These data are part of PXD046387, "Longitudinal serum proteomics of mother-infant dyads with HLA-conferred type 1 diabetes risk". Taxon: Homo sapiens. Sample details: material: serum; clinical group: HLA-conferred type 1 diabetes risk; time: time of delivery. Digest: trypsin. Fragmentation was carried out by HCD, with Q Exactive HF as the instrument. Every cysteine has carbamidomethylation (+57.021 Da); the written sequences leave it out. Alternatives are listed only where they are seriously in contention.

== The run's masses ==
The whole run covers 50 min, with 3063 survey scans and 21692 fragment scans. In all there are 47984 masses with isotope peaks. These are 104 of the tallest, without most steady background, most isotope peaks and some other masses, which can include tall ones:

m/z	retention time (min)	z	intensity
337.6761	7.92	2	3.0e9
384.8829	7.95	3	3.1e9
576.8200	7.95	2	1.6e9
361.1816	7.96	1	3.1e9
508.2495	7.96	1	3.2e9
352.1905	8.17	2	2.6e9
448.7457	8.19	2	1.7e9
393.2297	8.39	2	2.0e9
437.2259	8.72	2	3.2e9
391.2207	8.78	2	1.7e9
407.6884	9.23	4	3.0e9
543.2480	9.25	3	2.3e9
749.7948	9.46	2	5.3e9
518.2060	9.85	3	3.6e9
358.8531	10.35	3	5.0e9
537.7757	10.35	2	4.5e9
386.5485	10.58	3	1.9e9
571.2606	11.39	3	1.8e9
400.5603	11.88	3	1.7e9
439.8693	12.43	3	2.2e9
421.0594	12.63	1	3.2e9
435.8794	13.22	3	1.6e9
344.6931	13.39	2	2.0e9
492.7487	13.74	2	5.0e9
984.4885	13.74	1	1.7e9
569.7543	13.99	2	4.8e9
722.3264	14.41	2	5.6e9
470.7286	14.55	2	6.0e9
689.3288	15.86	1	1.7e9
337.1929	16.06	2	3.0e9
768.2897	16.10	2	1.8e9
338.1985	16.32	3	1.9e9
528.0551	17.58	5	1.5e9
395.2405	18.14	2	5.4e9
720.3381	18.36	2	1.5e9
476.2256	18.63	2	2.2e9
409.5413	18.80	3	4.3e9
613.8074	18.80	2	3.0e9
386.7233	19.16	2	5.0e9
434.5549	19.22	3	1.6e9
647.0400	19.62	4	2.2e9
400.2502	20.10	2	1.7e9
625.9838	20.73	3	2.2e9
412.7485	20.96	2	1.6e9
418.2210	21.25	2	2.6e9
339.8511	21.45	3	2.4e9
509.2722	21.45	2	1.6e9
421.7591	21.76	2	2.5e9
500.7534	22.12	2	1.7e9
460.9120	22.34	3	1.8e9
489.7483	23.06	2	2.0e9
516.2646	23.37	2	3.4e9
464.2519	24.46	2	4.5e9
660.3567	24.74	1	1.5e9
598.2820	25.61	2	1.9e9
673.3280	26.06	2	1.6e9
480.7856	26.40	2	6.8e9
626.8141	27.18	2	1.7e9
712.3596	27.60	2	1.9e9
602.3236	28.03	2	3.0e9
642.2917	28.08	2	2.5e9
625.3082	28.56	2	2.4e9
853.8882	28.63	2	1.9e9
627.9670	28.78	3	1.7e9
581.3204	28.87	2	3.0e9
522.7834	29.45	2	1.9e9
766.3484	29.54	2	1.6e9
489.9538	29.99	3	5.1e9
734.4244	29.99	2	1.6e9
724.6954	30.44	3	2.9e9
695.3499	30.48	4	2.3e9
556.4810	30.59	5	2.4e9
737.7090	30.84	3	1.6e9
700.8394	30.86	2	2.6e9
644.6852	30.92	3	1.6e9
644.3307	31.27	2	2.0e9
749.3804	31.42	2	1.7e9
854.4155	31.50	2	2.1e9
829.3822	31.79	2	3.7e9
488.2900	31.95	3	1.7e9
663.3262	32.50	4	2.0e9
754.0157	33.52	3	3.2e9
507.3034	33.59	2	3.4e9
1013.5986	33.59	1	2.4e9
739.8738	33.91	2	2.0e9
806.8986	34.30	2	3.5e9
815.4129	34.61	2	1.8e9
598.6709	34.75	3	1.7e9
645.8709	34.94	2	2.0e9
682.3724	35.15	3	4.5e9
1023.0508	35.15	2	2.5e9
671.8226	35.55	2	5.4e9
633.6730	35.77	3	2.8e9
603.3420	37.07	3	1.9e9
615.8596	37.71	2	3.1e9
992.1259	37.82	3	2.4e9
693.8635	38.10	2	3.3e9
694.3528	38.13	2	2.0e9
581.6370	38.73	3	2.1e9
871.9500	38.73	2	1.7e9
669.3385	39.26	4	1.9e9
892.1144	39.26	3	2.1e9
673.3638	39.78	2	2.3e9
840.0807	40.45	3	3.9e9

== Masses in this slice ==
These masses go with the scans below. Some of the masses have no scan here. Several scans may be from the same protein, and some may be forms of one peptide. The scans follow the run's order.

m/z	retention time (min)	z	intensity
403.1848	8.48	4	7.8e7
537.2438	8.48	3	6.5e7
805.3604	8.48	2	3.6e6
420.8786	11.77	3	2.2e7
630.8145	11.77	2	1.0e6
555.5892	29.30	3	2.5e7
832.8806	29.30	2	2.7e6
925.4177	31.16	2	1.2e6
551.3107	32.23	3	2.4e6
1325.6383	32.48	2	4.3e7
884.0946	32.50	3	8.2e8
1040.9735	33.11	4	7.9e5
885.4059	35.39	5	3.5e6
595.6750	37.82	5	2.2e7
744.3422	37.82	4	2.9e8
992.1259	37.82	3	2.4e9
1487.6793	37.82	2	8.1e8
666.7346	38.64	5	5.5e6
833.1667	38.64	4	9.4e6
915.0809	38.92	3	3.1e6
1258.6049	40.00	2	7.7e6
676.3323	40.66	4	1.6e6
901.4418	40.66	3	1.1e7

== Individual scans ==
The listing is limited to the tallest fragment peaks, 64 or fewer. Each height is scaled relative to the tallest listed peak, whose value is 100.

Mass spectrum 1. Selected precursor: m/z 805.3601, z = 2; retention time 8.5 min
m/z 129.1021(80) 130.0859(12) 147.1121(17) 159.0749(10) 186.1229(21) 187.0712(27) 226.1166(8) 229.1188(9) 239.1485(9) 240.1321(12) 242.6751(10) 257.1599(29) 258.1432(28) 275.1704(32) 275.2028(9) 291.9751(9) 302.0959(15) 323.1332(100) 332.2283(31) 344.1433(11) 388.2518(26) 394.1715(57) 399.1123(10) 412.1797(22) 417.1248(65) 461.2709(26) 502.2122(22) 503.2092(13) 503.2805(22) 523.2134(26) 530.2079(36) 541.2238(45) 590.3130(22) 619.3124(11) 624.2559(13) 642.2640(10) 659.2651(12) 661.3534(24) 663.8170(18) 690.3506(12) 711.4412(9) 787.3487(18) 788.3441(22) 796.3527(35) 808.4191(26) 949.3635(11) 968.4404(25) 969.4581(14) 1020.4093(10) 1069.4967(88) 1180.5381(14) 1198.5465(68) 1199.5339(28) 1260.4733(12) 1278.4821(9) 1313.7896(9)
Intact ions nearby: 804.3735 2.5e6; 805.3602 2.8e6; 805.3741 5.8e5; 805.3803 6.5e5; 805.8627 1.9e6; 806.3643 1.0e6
Top hit: ADD(-18.01)KETCFAEEGKK
How sure: probable, 85%
Marked peaks:
147.11	y1
275.20	y2
332.23	y3
461.27	y4
590.31	y5
661.35	y6
808.42	y7
968.44	y8
1069.50	y9
1198.55	y10
663.82	y11(2+)
187.07	b2
412.18	b4
541.22	b5
642.26	b6
949.36	b8
1020.41	b9
1278.48	b11
129.10	y1-18
130.09	y1-17
1180.54	y10-18
394.17	b4-18
523.21	b5-18
624.26	b6-18
1260.47	b11-18
659.27	b12-18(2+)
159.07	a2
796.35	prec-18(2+)
186.12	int. GK
226.12	int. D(-18.01)K
240.13	int. KE-18
258.14	int. KE

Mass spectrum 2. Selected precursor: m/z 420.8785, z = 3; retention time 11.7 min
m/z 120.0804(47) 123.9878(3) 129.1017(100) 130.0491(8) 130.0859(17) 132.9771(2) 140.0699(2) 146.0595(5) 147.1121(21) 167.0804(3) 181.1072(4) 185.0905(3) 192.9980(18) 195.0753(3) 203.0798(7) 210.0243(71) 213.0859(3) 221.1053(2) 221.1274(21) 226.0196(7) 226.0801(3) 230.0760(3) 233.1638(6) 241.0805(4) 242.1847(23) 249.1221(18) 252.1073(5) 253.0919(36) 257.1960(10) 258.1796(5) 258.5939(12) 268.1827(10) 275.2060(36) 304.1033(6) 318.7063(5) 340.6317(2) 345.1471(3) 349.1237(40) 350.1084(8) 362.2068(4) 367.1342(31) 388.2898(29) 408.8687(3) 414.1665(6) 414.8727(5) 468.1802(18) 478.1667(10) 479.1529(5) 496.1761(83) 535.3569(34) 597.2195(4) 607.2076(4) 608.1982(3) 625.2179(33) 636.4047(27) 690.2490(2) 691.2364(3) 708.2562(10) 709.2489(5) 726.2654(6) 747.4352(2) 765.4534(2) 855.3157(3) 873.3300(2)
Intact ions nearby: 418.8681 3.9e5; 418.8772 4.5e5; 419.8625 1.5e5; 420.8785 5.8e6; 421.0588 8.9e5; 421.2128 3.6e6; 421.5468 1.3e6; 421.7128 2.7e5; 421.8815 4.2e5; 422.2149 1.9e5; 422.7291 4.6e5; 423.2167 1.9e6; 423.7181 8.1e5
Top hit: HDNEETFLKK
How sure: secure, 99%
Marked peaks:
147.11	y1
275.21	y2
388.29	y3
535.36	y4
268.18	y4(2+)
636.40	y5
318.71	y5(2+)
765.45	y6
253.09	b2
367.13	b3
496.18	b4
625.22	b5
726.27	b6
873.33	b7
129.10	y1-18
130.09	y1-17
257.20	y2-18
258.18	y2-17
747.44	y6-18
349.12	b3-18
350.11	b3-17
478.17	b4-18
479.15	b4-17
607.21	b5-18
708.26	b6-18
855.32	b7-18
468.18	a4
597.22	a5
414.87	prec-18(3+)
221.13	int. TF-28
230.08	int. DN
242.18	int. LK
249.12	int. TF
362.21	int. TFL
120.08	Imm-F

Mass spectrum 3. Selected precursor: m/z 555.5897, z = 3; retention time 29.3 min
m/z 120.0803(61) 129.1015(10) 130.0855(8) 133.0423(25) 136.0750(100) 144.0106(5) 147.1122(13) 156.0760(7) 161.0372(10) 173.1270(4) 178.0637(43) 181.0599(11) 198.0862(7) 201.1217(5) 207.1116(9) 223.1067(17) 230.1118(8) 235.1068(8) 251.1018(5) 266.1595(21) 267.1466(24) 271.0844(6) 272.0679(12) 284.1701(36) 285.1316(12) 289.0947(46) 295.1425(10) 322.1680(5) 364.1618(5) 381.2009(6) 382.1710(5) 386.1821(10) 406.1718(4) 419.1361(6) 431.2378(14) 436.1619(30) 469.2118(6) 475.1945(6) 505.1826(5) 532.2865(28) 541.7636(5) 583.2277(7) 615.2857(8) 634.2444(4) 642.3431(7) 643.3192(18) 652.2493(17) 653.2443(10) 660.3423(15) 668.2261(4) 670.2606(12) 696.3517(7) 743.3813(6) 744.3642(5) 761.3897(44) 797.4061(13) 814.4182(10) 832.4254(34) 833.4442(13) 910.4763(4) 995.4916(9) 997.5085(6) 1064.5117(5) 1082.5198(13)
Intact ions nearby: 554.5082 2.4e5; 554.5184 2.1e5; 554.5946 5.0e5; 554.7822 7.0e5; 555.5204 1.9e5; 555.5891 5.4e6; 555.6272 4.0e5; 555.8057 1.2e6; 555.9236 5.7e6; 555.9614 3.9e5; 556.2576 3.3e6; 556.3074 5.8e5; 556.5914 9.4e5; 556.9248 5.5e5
Top hit: CQFFSYATQTFHK
How sure: secure, 99%
Marked peaks:
147.11	y1
284.17	y2
431.24	y3
532.29	y4
660.34	y5
761.39	y6
381.20	y6(2+)
832.43	y7
995.49	y8
1082.52	y9
541.76	y9(2+)
289.09	b2
436.16	b3
583.23	b4
670.26	b5
129.10	y1-18
130.09	y1-17
266.16	y2-18
267.15	y2-17
643.32	y5-17
743.38	y6-18
744.36	y6-17
814.42	y7-18
1064.51	y9-18
271.08	b2-18
272.07	b2-17
419.14	b3-17
652.25	b5-18
133.04	a1
207.11	int. FS-28
223.11	int. SY-28
230.11	int. TQ
235.11	int. FS
251.10	int. SY
285.13	int. FH
295.14	int. FF
364.16	int. FFS-18
382.17	int. FFS
386.18	int. TFH
120.08	Imm-F
136.08	Imm-Y

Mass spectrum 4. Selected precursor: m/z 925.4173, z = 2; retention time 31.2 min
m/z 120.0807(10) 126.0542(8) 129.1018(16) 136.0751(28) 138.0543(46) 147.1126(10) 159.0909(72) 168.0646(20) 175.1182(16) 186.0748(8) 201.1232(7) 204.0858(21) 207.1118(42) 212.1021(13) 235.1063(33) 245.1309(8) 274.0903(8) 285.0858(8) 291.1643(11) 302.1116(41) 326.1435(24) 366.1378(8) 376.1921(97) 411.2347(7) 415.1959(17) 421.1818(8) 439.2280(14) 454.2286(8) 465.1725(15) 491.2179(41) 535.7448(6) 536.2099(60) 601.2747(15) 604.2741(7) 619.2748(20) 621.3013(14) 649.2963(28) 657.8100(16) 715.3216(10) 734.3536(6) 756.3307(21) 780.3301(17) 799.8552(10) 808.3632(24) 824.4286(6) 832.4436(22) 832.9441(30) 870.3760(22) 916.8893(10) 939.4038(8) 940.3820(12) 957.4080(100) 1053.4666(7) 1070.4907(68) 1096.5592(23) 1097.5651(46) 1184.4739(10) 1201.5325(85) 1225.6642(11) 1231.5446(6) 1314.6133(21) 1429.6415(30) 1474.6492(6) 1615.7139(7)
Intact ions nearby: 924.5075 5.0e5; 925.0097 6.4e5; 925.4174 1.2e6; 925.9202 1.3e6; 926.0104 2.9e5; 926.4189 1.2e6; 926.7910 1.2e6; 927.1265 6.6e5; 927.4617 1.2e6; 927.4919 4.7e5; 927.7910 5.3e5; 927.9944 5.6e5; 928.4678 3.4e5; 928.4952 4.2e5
Top hit: unknown

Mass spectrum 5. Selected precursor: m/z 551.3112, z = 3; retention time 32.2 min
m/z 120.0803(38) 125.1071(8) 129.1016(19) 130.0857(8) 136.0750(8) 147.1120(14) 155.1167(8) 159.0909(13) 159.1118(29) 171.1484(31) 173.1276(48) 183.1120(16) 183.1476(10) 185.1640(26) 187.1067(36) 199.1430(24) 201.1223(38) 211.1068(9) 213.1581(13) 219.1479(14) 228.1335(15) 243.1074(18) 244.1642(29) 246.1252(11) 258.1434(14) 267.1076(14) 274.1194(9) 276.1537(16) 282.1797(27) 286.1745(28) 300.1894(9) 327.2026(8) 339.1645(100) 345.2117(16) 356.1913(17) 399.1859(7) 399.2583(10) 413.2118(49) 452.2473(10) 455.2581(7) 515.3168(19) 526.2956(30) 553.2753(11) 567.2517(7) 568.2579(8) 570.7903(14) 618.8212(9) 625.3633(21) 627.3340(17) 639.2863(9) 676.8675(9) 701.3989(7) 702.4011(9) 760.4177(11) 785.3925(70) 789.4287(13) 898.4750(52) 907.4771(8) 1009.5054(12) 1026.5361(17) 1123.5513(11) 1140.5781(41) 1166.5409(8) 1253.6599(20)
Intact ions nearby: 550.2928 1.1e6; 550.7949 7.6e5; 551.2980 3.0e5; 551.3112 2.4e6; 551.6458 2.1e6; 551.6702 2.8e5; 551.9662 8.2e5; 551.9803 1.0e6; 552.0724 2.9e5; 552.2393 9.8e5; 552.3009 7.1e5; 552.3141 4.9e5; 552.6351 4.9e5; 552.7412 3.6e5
Top hit: LSVVLNQLCVLHEK
How sure: secure, 99%
Marked peaks:
147.11	y1
276.15	y2
413.21	y3
526.30	y4
625.36	y5
785.39	y6
898.48	y7
1026.54	y8
1140.58	y9
570.79	y9(2+)
1253.66	y10
627.33	y10(2+)
676.87	y11(2+)
201.12	b2
300.19	b3
399.26	b4
129.10	y1-18
130.09	y1-17
258.14	y2-18
1009.51	y8-17
1123.55	y9-17
618.82	y10-17(2+)
183.11	b2-18
282.18	b3-18
173.13	a2
159.11	int. SV-28
171.15	int. VV-28
185.16	int. VL-28
187.11	int. SV
199.14	int. VV
213.16	int. VL
228.13	int. LN
243.11	int. NQ
246.13	int. LC-28
267.11	int. HE
274.12	int. LC
286.17	int. SVV
327.20	int. VLN
356.19	int. LNQ
455.26	int. VLNQ

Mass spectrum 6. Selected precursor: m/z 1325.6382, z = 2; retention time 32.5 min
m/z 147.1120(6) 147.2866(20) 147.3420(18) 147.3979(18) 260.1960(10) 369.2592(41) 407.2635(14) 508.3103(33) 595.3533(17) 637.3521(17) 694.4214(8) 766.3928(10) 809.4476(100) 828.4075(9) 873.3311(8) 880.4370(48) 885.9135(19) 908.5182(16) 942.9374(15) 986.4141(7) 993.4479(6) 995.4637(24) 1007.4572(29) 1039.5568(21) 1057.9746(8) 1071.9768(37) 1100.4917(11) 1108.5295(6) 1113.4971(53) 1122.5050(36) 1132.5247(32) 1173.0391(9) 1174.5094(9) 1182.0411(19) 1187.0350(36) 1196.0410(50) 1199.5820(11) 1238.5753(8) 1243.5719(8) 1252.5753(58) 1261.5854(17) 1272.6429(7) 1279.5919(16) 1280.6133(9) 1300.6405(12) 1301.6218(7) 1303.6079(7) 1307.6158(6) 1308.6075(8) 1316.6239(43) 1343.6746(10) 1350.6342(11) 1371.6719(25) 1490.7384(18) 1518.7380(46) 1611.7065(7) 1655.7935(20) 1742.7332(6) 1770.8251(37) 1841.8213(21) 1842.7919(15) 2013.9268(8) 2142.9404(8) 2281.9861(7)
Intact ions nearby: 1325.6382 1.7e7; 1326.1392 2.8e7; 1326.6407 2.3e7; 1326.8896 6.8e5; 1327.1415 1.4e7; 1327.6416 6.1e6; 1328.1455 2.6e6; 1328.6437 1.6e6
Top hit: LVRPEVDVMCTAFHDNEETFLK
How sure: secure, 99%
Marked peaks:
147.11	y1
260.20	y2
407.26	y3
508.31	y4
637.35	y5
766.39	y6
880.44	y7
995.46	y8
1132.52	y9
1279.59	y10
1350.63	y11
1611.71	y13
1742.73	y14
1841.82	y15
2281.99	y19
369.26	b3
595.35	b5
694.42	b6
809.45	b7
908.52	b8
1039.56	b9
1199.58	b10
1300.64	b11
1371.67	b12
1518.74	b13
1655.79	b14
828.41	b14(2+)
1770.83	b15
885.91	b15(2+)
942.94	b16(2+)
2013.93	b17
1007.46	b17(2+)
2142.94	b18
1071.98	b18(2+)
1122.51	b19(2+)
1196.04	b20(2+)
1252.58	b21(2+)
1261.59	y10-18
1113.50	b19-18(2+)
1187.04	b20-18(2+)
1243.57	b21-18(2+)
1272.64	a11
1343.67	a12
1490.74	a13
1316.62	prec-18(2+)

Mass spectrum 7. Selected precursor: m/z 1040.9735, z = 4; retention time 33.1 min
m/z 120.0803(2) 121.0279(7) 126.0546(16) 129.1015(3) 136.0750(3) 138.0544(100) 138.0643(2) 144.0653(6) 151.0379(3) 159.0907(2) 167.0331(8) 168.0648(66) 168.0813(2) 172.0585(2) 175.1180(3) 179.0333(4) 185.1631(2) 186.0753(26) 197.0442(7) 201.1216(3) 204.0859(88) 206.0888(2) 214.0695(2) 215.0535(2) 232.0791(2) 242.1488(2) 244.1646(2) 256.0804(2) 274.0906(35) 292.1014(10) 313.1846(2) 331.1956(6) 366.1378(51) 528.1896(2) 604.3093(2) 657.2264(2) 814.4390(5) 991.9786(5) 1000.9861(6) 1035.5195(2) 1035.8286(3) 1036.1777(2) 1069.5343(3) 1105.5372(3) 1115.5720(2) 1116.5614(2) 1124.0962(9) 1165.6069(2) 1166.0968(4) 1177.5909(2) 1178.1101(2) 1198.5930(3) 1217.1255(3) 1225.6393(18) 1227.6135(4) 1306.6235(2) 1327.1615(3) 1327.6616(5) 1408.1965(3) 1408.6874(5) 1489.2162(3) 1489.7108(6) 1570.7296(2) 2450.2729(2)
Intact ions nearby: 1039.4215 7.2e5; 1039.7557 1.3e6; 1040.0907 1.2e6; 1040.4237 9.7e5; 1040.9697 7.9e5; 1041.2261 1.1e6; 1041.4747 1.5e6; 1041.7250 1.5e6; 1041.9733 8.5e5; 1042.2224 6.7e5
Top hit: LQAPLN(+1913.68)YTEFQKPICLPSK
How sure: probable, 90%
Marked peaks:
331.20	y3
604.31	y5
814.44	y7
242.15	b2
313.18	b3
1177.59	b10
129.10	y1-18
138.05	ox HexNAc fragment
144.07	ox HexNAc fragment
168.06	ox HexNAc-2H2O
186.08	ox HexNAc-H2O
204.09	ox HexNAc
274.09	ox NeuAc-H2O
292.10	ox NeuAc
366.14	ox HexHexNAc
528.19	ox Hex2HexNAc
657.23	ox HexHexNAcNeuAc
1124.10	Y0(2+)
1225.64	Y1(2+)
1327.16	Y2(2+)
1408.20	Y3(2+)
1489.22	Y4(2+)
2450.27	Y1
120.08	Imm-F
136.08	Imm-Y
1327.66	Y2(2+) isotope
1408.69	Y3(2+) isotope
1489.71	Y4(2+) isotope

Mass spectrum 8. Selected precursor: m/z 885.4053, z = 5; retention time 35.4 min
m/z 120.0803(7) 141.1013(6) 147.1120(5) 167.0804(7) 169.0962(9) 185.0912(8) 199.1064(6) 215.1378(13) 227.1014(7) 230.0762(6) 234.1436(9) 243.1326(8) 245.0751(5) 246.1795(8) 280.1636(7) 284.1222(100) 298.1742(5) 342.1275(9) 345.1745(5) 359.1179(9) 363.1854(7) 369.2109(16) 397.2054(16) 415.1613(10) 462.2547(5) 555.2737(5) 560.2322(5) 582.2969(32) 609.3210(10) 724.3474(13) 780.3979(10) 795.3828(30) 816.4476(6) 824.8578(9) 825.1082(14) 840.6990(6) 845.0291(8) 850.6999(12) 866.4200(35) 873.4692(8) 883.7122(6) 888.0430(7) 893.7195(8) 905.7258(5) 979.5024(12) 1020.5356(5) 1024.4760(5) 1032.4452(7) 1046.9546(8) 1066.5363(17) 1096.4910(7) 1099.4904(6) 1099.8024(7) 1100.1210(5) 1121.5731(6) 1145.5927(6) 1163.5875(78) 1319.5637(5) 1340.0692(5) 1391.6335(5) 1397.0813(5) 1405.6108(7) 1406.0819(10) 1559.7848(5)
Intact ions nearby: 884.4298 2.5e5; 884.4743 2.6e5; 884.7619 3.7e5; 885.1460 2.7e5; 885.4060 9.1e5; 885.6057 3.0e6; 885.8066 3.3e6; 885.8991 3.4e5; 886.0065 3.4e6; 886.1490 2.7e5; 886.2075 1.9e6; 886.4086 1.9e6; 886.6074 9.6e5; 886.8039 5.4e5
Top hit: ECCEK(+162.05)PLLEKSHCIAEVENDEMPADLPSLAADFVESK
How sure: outside chance, 25%
Next best: ECCEKPLLEK(+162.05)SHCIAEVENDEMPADLPSLAADFVESK - outside chance, 10%
These differ only in where the modification sits.
Marked peaks, taking the likeliest candidate:
147.11	y1
234.14	y2
363.19	y3
462.25	y4
609.32	y5
724.35	y6
795.38	y7
866.42	y8
979.50	y9
1066.54	y10
1163.59	y11
582.30	y11(2+)
1559.78	y15
780.40	y15(2+)
345.17	y3-18
280.16	int. LPS-18
284.12	int. PAD
298.17	int. LPS
359.12	int. END
369.21	int. PSLA
397.21	int. PADL
415.16	int. MPAD
555.27	int. PSLAAD
120.08	Imm-F

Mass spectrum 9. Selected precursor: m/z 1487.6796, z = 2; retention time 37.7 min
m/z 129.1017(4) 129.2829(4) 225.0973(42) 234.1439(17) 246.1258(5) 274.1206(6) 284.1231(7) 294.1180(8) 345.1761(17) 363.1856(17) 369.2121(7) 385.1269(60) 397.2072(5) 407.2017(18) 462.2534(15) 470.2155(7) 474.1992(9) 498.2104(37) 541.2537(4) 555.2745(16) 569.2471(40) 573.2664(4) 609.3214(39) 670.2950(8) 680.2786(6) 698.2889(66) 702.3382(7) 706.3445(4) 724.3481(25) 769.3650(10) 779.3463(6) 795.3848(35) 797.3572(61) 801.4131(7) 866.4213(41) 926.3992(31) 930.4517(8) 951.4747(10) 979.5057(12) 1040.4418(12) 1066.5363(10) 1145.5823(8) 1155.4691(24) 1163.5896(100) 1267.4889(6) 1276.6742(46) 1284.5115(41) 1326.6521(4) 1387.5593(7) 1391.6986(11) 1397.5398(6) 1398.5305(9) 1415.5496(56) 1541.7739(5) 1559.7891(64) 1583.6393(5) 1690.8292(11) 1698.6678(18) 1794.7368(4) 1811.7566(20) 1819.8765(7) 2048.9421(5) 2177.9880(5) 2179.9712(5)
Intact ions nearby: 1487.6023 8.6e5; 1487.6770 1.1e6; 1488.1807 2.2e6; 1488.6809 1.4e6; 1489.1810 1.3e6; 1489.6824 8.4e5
Top hit: SHCIAEVENDEMPADLPSLAADFVESK
How sure: secure, 99%
Marked peaks:
234.14	y2
363.19	y3
462.25	y4
609.32	y5
724.35	y6
795.38	y7
866.42	y8
979.51	y9
1066.54	y10
1163.59	y11
1276.67	y12
1391.70	y13
1559.79	y15
1690.83	y16
1819.88	y17
2048.94	y19
2177.99	y20
225.10	b2
385.13	b3
498.21	b4
569.25	b5
698.29	b6
797.36	b7
926.40	b8
1040.44	b9
1155.47	b10
1284.51	b11
1415.55	b12
1583.64	b14
1698.67	b15
1811.76	b16
2179.97	b20
129.10	y1-18
345.18	y3-18
706.34	y6-18
1145.58	y11-18
1541.77	y15-18
680.28	b6-18
779.35	b7-18
1267.49	b11-17
1397.54	b12-18
1398.53	b12-17
1794.74	b16-17
470.22	a4
541.25	a5
670.30	a6
769.37	a7
1387.56	a12
246.13	int. CI-28
274.12	int. CI
284.12	int. PAD
369.21	int. PSLA
397.21	int. PADL
474.20	int. CIAE
555.27	int. PSLAAD

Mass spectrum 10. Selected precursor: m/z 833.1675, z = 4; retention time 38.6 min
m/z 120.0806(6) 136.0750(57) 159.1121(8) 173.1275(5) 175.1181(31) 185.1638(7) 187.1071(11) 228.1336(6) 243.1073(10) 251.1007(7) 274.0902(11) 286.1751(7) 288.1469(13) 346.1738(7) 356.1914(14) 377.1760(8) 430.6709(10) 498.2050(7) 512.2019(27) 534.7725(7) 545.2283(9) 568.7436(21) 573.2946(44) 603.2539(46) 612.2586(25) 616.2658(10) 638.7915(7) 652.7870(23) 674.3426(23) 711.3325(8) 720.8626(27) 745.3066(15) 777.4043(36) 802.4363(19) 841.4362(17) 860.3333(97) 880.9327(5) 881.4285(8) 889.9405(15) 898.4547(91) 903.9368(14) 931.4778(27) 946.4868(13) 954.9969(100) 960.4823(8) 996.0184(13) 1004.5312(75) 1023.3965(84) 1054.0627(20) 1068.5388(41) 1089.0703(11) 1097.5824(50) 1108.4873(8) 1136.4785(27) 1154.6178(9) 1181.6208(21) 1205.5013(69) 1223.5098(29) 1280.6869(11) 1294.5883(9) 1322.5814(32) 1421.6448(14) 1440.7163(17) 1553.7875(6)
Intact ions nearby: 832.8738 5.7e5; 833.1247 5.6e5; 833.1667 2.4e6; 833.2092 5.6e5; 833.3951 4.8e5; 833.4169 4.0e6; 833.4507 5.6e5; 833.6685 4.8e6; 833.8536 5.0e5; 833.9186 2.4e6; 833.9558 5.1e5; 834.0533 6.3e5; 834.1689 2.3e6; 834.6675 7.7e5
Top hit: RMPCAEDYLSVVLNQLCVLHEKTPVSDR
How sure: secure, 99%
Marked peaks:
175.12	y1
377.18	y3
573.29	y5
674.34	y6
802.44	y7
931.48	y8
1068.54	y9
534.77	y9(2+)
1181.62	y10
1280.69	y11
1440.72	y12
720.86	y12(2+)
1553.79	y13
777.40	y13(2+)
841.44	y14(2+)
898.45	y15(2+)
955.00	y16(2+)
1004.53	y17(2+)
1054.06	y18(2+)
1097.58	y19(2+)
288.15	b2
545.23	b4
616.27	b5
745.31	b6
860.33	b7
430.67	b7(2+)
1023.40	b8
512.20	b8(2+)
1136.48	b9
568.74	b9(2+)
1223.51	b10
612.26	b10(2+)
1322.58	b11
1421.64	b12
711.33	b12(2+)
889.94	y15-17(2+)
946.49	y16-17(2+)
996.02	y17-17(2+)
1089.07	y19-17(2+)
1205.50	b10-18
603.25	b10-18(2+)
652.79	b11-18(2+)
1108.49	a9
1294.59	a11
159.11	int. SV-28
187.11	int. SV
228.13	int. LN
243.11	int. NQ
286.18	int. SVV
356.19	int. LNQ
136.08	Imm-Y

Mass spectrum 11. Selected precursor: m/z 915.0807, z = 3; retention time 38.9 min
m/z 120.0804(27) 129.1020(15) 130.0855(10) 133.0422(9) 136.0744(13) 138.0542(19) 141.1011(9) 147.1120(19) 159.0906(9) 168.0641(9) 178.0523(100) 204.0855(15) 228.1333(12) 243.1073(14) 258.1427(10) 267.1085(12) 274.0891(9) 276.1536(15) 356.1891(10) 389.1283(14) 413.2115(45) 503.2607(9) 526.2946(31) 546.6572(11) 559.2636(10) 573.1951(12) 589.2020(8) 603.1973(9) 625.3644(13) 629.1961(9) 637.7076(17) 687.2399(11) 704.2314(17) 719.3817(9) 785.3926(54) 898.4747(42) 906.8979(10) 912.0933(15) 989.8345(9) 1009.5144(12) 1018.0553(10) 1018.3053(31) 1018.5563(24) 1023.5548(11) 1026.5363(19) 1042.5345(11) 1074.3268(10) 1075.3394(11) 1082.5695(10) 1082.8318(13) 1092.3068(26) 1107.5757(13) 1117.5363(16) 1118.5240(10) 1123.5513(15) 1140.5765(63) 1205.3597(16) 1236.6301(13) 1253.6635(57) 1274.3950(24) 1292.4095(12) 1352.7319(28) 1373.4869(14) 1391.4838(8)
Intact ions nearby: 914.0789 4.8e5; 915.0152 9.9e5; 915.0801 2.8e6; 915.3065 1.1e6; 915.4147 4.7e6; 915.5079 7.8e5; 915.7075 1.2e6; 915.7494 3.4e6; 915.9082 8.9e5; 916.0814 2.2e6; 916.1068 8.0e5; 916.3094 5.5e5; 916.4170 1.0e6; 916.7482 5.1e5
Compared with scan 5, this peptide measures about 1091.31 Da heavier. Shared peaks include scan 5's y3, y4, y5, y6, y7, y8, y9 and y10. Shifted by that mass: that scan's b2 to 1292.41 (b10 here), b3 to 1391.48 (b11 here).
Top hit: RM(+15.99)PCAEDYLSVVLNQLCVLHEK, carrying an iron(III) ion in place of three protons (+52.911 Da) at an undetermined site
How sure: favoured, 80%
Next best: RMP(+15.99)CAEDYLSVVLNQLCVLHEK plus an iron(III) ion in place of three protons (+52.911 Da), site not determined - outside chance, 10%
These differ only in where the modification sits.
Marked peaks, taking the likeliest candidate:
147.11	y1
276.15	y2
413.21	y3
526.29	y4
625.36	y5
785.39	y6
898.47	y7
1026.54	y8
1140.58	y9
1253.66	y10
1352.73	y11
1092.31	b8
546.66	b8(2+)
603.20	b9(2+)
1292.41	b10
1391.48	b11
129.10	y1-18
130.09	y1-17
258.14	y2-18
1009.51	y8-17
1123.55	y9-17
1236.63	y10-17
1274.40	b10-18
637.71	b10-18(2+)
1373.49	b11-18
687.24	b11-18(2+)
228.13	int. LN
243.11	int. NQ
267.11	int. HE
356.19	int. LNQ
133.04	Imm-C(cam)
136.07	Imm-Y

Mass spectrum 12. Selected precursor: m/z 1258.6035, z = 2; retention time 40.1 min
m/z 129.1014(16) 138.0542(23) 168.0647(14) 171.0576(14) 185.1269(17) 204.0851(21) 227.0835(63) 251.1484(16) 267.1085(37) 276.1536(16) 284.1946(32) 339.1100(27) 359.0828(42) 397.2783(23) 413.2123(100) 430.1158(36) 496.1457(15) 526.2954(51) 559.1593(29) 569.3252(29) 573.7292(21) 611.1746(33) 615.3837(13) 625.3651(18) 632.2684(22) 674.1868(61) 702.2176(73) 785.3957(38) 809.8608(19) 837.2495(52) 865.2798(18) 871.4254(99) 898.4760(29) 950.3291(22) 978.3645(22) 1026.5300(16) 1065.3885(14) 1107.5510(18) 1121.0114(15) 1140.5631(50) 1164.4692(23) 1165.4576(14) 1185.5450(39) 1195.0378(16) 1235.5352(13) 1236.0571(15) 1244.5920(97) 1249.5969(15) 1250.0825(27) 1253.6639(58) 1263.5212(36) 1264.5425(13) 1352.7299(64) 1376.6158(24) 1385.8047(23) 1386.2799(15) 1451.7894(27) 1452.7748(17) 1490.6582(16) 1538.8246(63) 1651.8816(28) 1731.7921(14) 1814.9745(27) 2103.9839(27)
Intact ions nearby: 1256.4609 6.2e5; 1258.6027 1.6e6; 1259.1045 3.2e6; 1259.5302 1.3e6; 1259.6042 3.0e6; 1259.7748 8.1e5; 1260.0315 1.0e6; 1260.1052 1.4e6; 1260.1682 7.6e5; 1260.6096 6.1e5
Relative to scan 5, this peptide measures about 864.28 Da heavier. The peaks in common include that scan's y2, y3, y4, y5, y6, y7, y8 and y10. Shifted by that mass: scan 5's b2 to 1065.39 (b9 here), b3 to 1164.47 (b10 here), b4 to 1263.52 (b11 here).
Top hit: M(+15.99)PCAED(-18.01)YLSVVLNQLCVLHEK
How sure: uncertain, 60%
Next best: M(+15.99)PCAE(-18.01)DYLSVVLNQLCVLHEK - outside chance, 15%
These differ only in where the modification sits.
Marked peaks, taking the likeliest candidate:
276.15	y2
413.21	y3
526.30	y4
625.37	y5
785.40	y6
898.48	y7
1026.53	y8
1253.66	y10
1352.73	y11
1451.79	y12
1538.82	y13
1814.97	y15
702.22	b6
865.28	b7
978.36	b8
1065.39	b9
1164.47	b10
1263.52	b11
1376.62	b12
1490.66	b13
1731.79	b15
2103.98	b18
1121.01	b19(2+)
1185.55	b20(2+)
129.10	y1-18
227.08	b2-18
1235.54	a11
1249.60	prec-18(2+)
1250.08	prec-17(2+)
251.15	int. LH
267.11	int. HE

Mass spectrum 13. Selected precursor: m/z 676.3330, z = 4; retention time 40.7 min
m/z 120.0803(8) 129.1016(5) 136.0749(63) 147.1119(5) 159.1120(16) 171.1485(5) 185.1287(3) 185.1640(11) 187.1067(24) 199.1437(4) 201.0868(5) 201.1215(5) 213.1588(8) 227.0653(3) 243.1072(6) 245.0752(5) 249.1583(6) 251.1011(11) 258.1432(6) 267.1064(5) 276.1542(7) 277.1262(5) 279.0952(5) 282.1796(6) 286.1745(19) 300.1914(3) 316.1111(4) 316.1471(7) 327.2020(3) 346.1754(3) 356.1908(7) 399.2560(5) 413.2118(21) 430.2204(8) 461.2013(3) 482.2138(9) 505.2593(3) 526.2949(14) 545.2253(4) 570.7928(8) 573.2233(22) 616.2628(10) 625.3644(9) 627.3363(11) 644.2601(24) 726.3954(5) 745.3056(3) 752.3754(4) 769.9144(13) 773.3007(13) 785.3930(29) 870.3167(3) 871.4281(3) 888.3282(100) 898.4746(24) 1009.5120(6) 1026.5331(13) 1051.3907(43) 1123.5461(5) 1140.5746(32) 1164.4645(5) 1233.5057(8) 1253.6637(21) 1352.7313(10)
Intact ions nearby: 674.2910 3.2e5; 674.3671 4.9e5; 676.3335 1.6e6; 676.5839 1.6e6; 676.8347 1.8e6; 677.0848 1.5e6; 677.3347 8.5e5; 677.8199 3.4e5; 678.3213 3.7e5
Against scan 5, the neutral mass is about 1050.39 Da heavier. The peaks in common include that scan's y5, y6, y7, y8, y9, y9(2+), y10 and y10(2+).
Top hit: (+27.99)-RMPCAEDYLSVVLNQLCVLHEK
How sure: probable, 85%
Marked peaks:
147.11	y1
276.15	y2
413.21	y3
526.29	y4
625.36	y5
785.39	y6
898.47	y7
1026.53	y8
1140.57	y9
570.79	y9(2+)
1253.66	y10
627.34	y10(2+)
1352.73	y11
726.40	y12(2+)
769.91	y13(2+)
573.22	b4
644.26	b5
773.30	b6
888.33	b7
1051.39	b8
1164.46	b9
129.10	y1-18
258.14	y2-18
1009.51	y8-17
505.26	y8-17(2+)
1123.55	y9-17
870.32	b7-18
1233.51	b10-18
545.23	a4
616.26	a5
745.31	a6
159.11	int. SV-28
171.15	int. VV-28
185.16	int. VL-28
187.11	int. SV
199.14	int. VV
201.09	int. AE
201.12	int. LS
213.16	int. VL
227.07	int. ED-18
243.11	int. NQ
245.08	int. ED
251.10	int. DY-28
267.11	int. HE
279.10	int. DY
282.18	int. LSV-18
286.17	int. SVV
300.19	int. LSV
316.11	int. AED
327.20	int. VLN
356.19	int. LNQ
399.26	int. LSVV
136.07	Imm-Y

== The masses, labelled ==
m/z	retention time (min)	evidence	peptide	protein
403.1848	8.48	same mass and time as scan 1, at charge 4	ADD(-18.01)KETCFAEEGKK	ALB
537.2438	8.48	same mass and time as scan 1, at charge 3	ADD(-18.01)KETCFAEEGKK	ALB
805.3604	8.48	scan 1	ADD(-18.01)KETCFAEEGKK	ALB
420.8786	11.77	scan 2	HDNEETFLKK	ALB
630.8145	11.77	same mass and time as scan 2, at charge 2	HDNEETFLKK	ALB
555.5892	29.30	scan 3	CQFFSYATQTFHK	KLKB1
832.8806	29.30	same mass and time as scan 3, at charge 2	CQFFSYATQTFHK	KLKB1
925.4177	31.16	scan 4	no label	-
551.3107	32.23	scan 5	LSVVLNQLCVLHEK	ALB
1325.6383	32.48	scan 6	LVRPEVDVMCTAFHDNEETFLK	ALB
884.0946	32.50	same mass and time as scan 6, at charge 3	LVRPEVDVMCTAFHDNEETFLK	ALB
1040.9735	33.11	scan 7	LQAPLN(+1913.68)YTEFQKPICLPSK	KLKB1
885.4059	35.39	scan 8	ECCEK(+162.05)PLLEKSHCIAEVENDEMPADLPSLAADFVESK (only a guess)	ALB, if the peptide is right
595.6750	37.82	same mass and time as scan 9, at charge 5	SHCIAEVENDEMPADLPSLAADFVESK	ALB
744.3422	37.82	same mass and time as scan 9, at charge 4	SHCIAEVENDEMPADLPSLAADFVESK	ALB
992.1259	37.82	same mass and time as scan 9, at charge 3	SHCIAEVENDEMPADLPSLAADFVESK	ALB
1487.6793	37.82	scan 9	SHCIAEVENDEMPADLPSLAADFVESK	ALB
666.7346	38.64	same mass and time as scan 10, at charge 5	RMPCAEDYLSVVLNQLCVLHEKTPVSDR	ALB
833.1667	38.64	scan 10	RMPCAEDYLSVVLNQLCVLHEKTPVSDR	ALB
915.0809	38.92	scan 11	RM(+15.99)PCAEDYLSVVLNQLCVLHEK and an iron(III) ion in place of three protons (+52.911 Da), position not fixed by the fragments (site uncertain)	ALB
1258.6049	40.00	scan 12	M(+15.99)PCAED(-18.01)YLSVVLNQLCVLHEK (uncertain)	ALB, if the peptide is right
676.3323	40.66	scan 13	(+27.99)-RMPCAEDYLSVVLNQLCVLHEK	ALB
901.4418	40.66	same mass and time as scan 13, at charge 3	(+27.99)-RMPCAEDYLSVVLNQLCVLHEK	ALB

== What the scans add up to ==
- Scans 1, 2, 5, 6, 9, 10, 11 and 13: 7 peptides of Albumin (ALB, P02768). These scans cover residues 139-161, 311-337, 469-496 and 585-598 of its 609 residues. Scans 8 and 12 may belong here too.
- Scans 3 and 7: 2 peptides of Plasma kallikrein (KLKB1, P03952). These scans cover residues 147-159 and 489-507 of its 638 residues.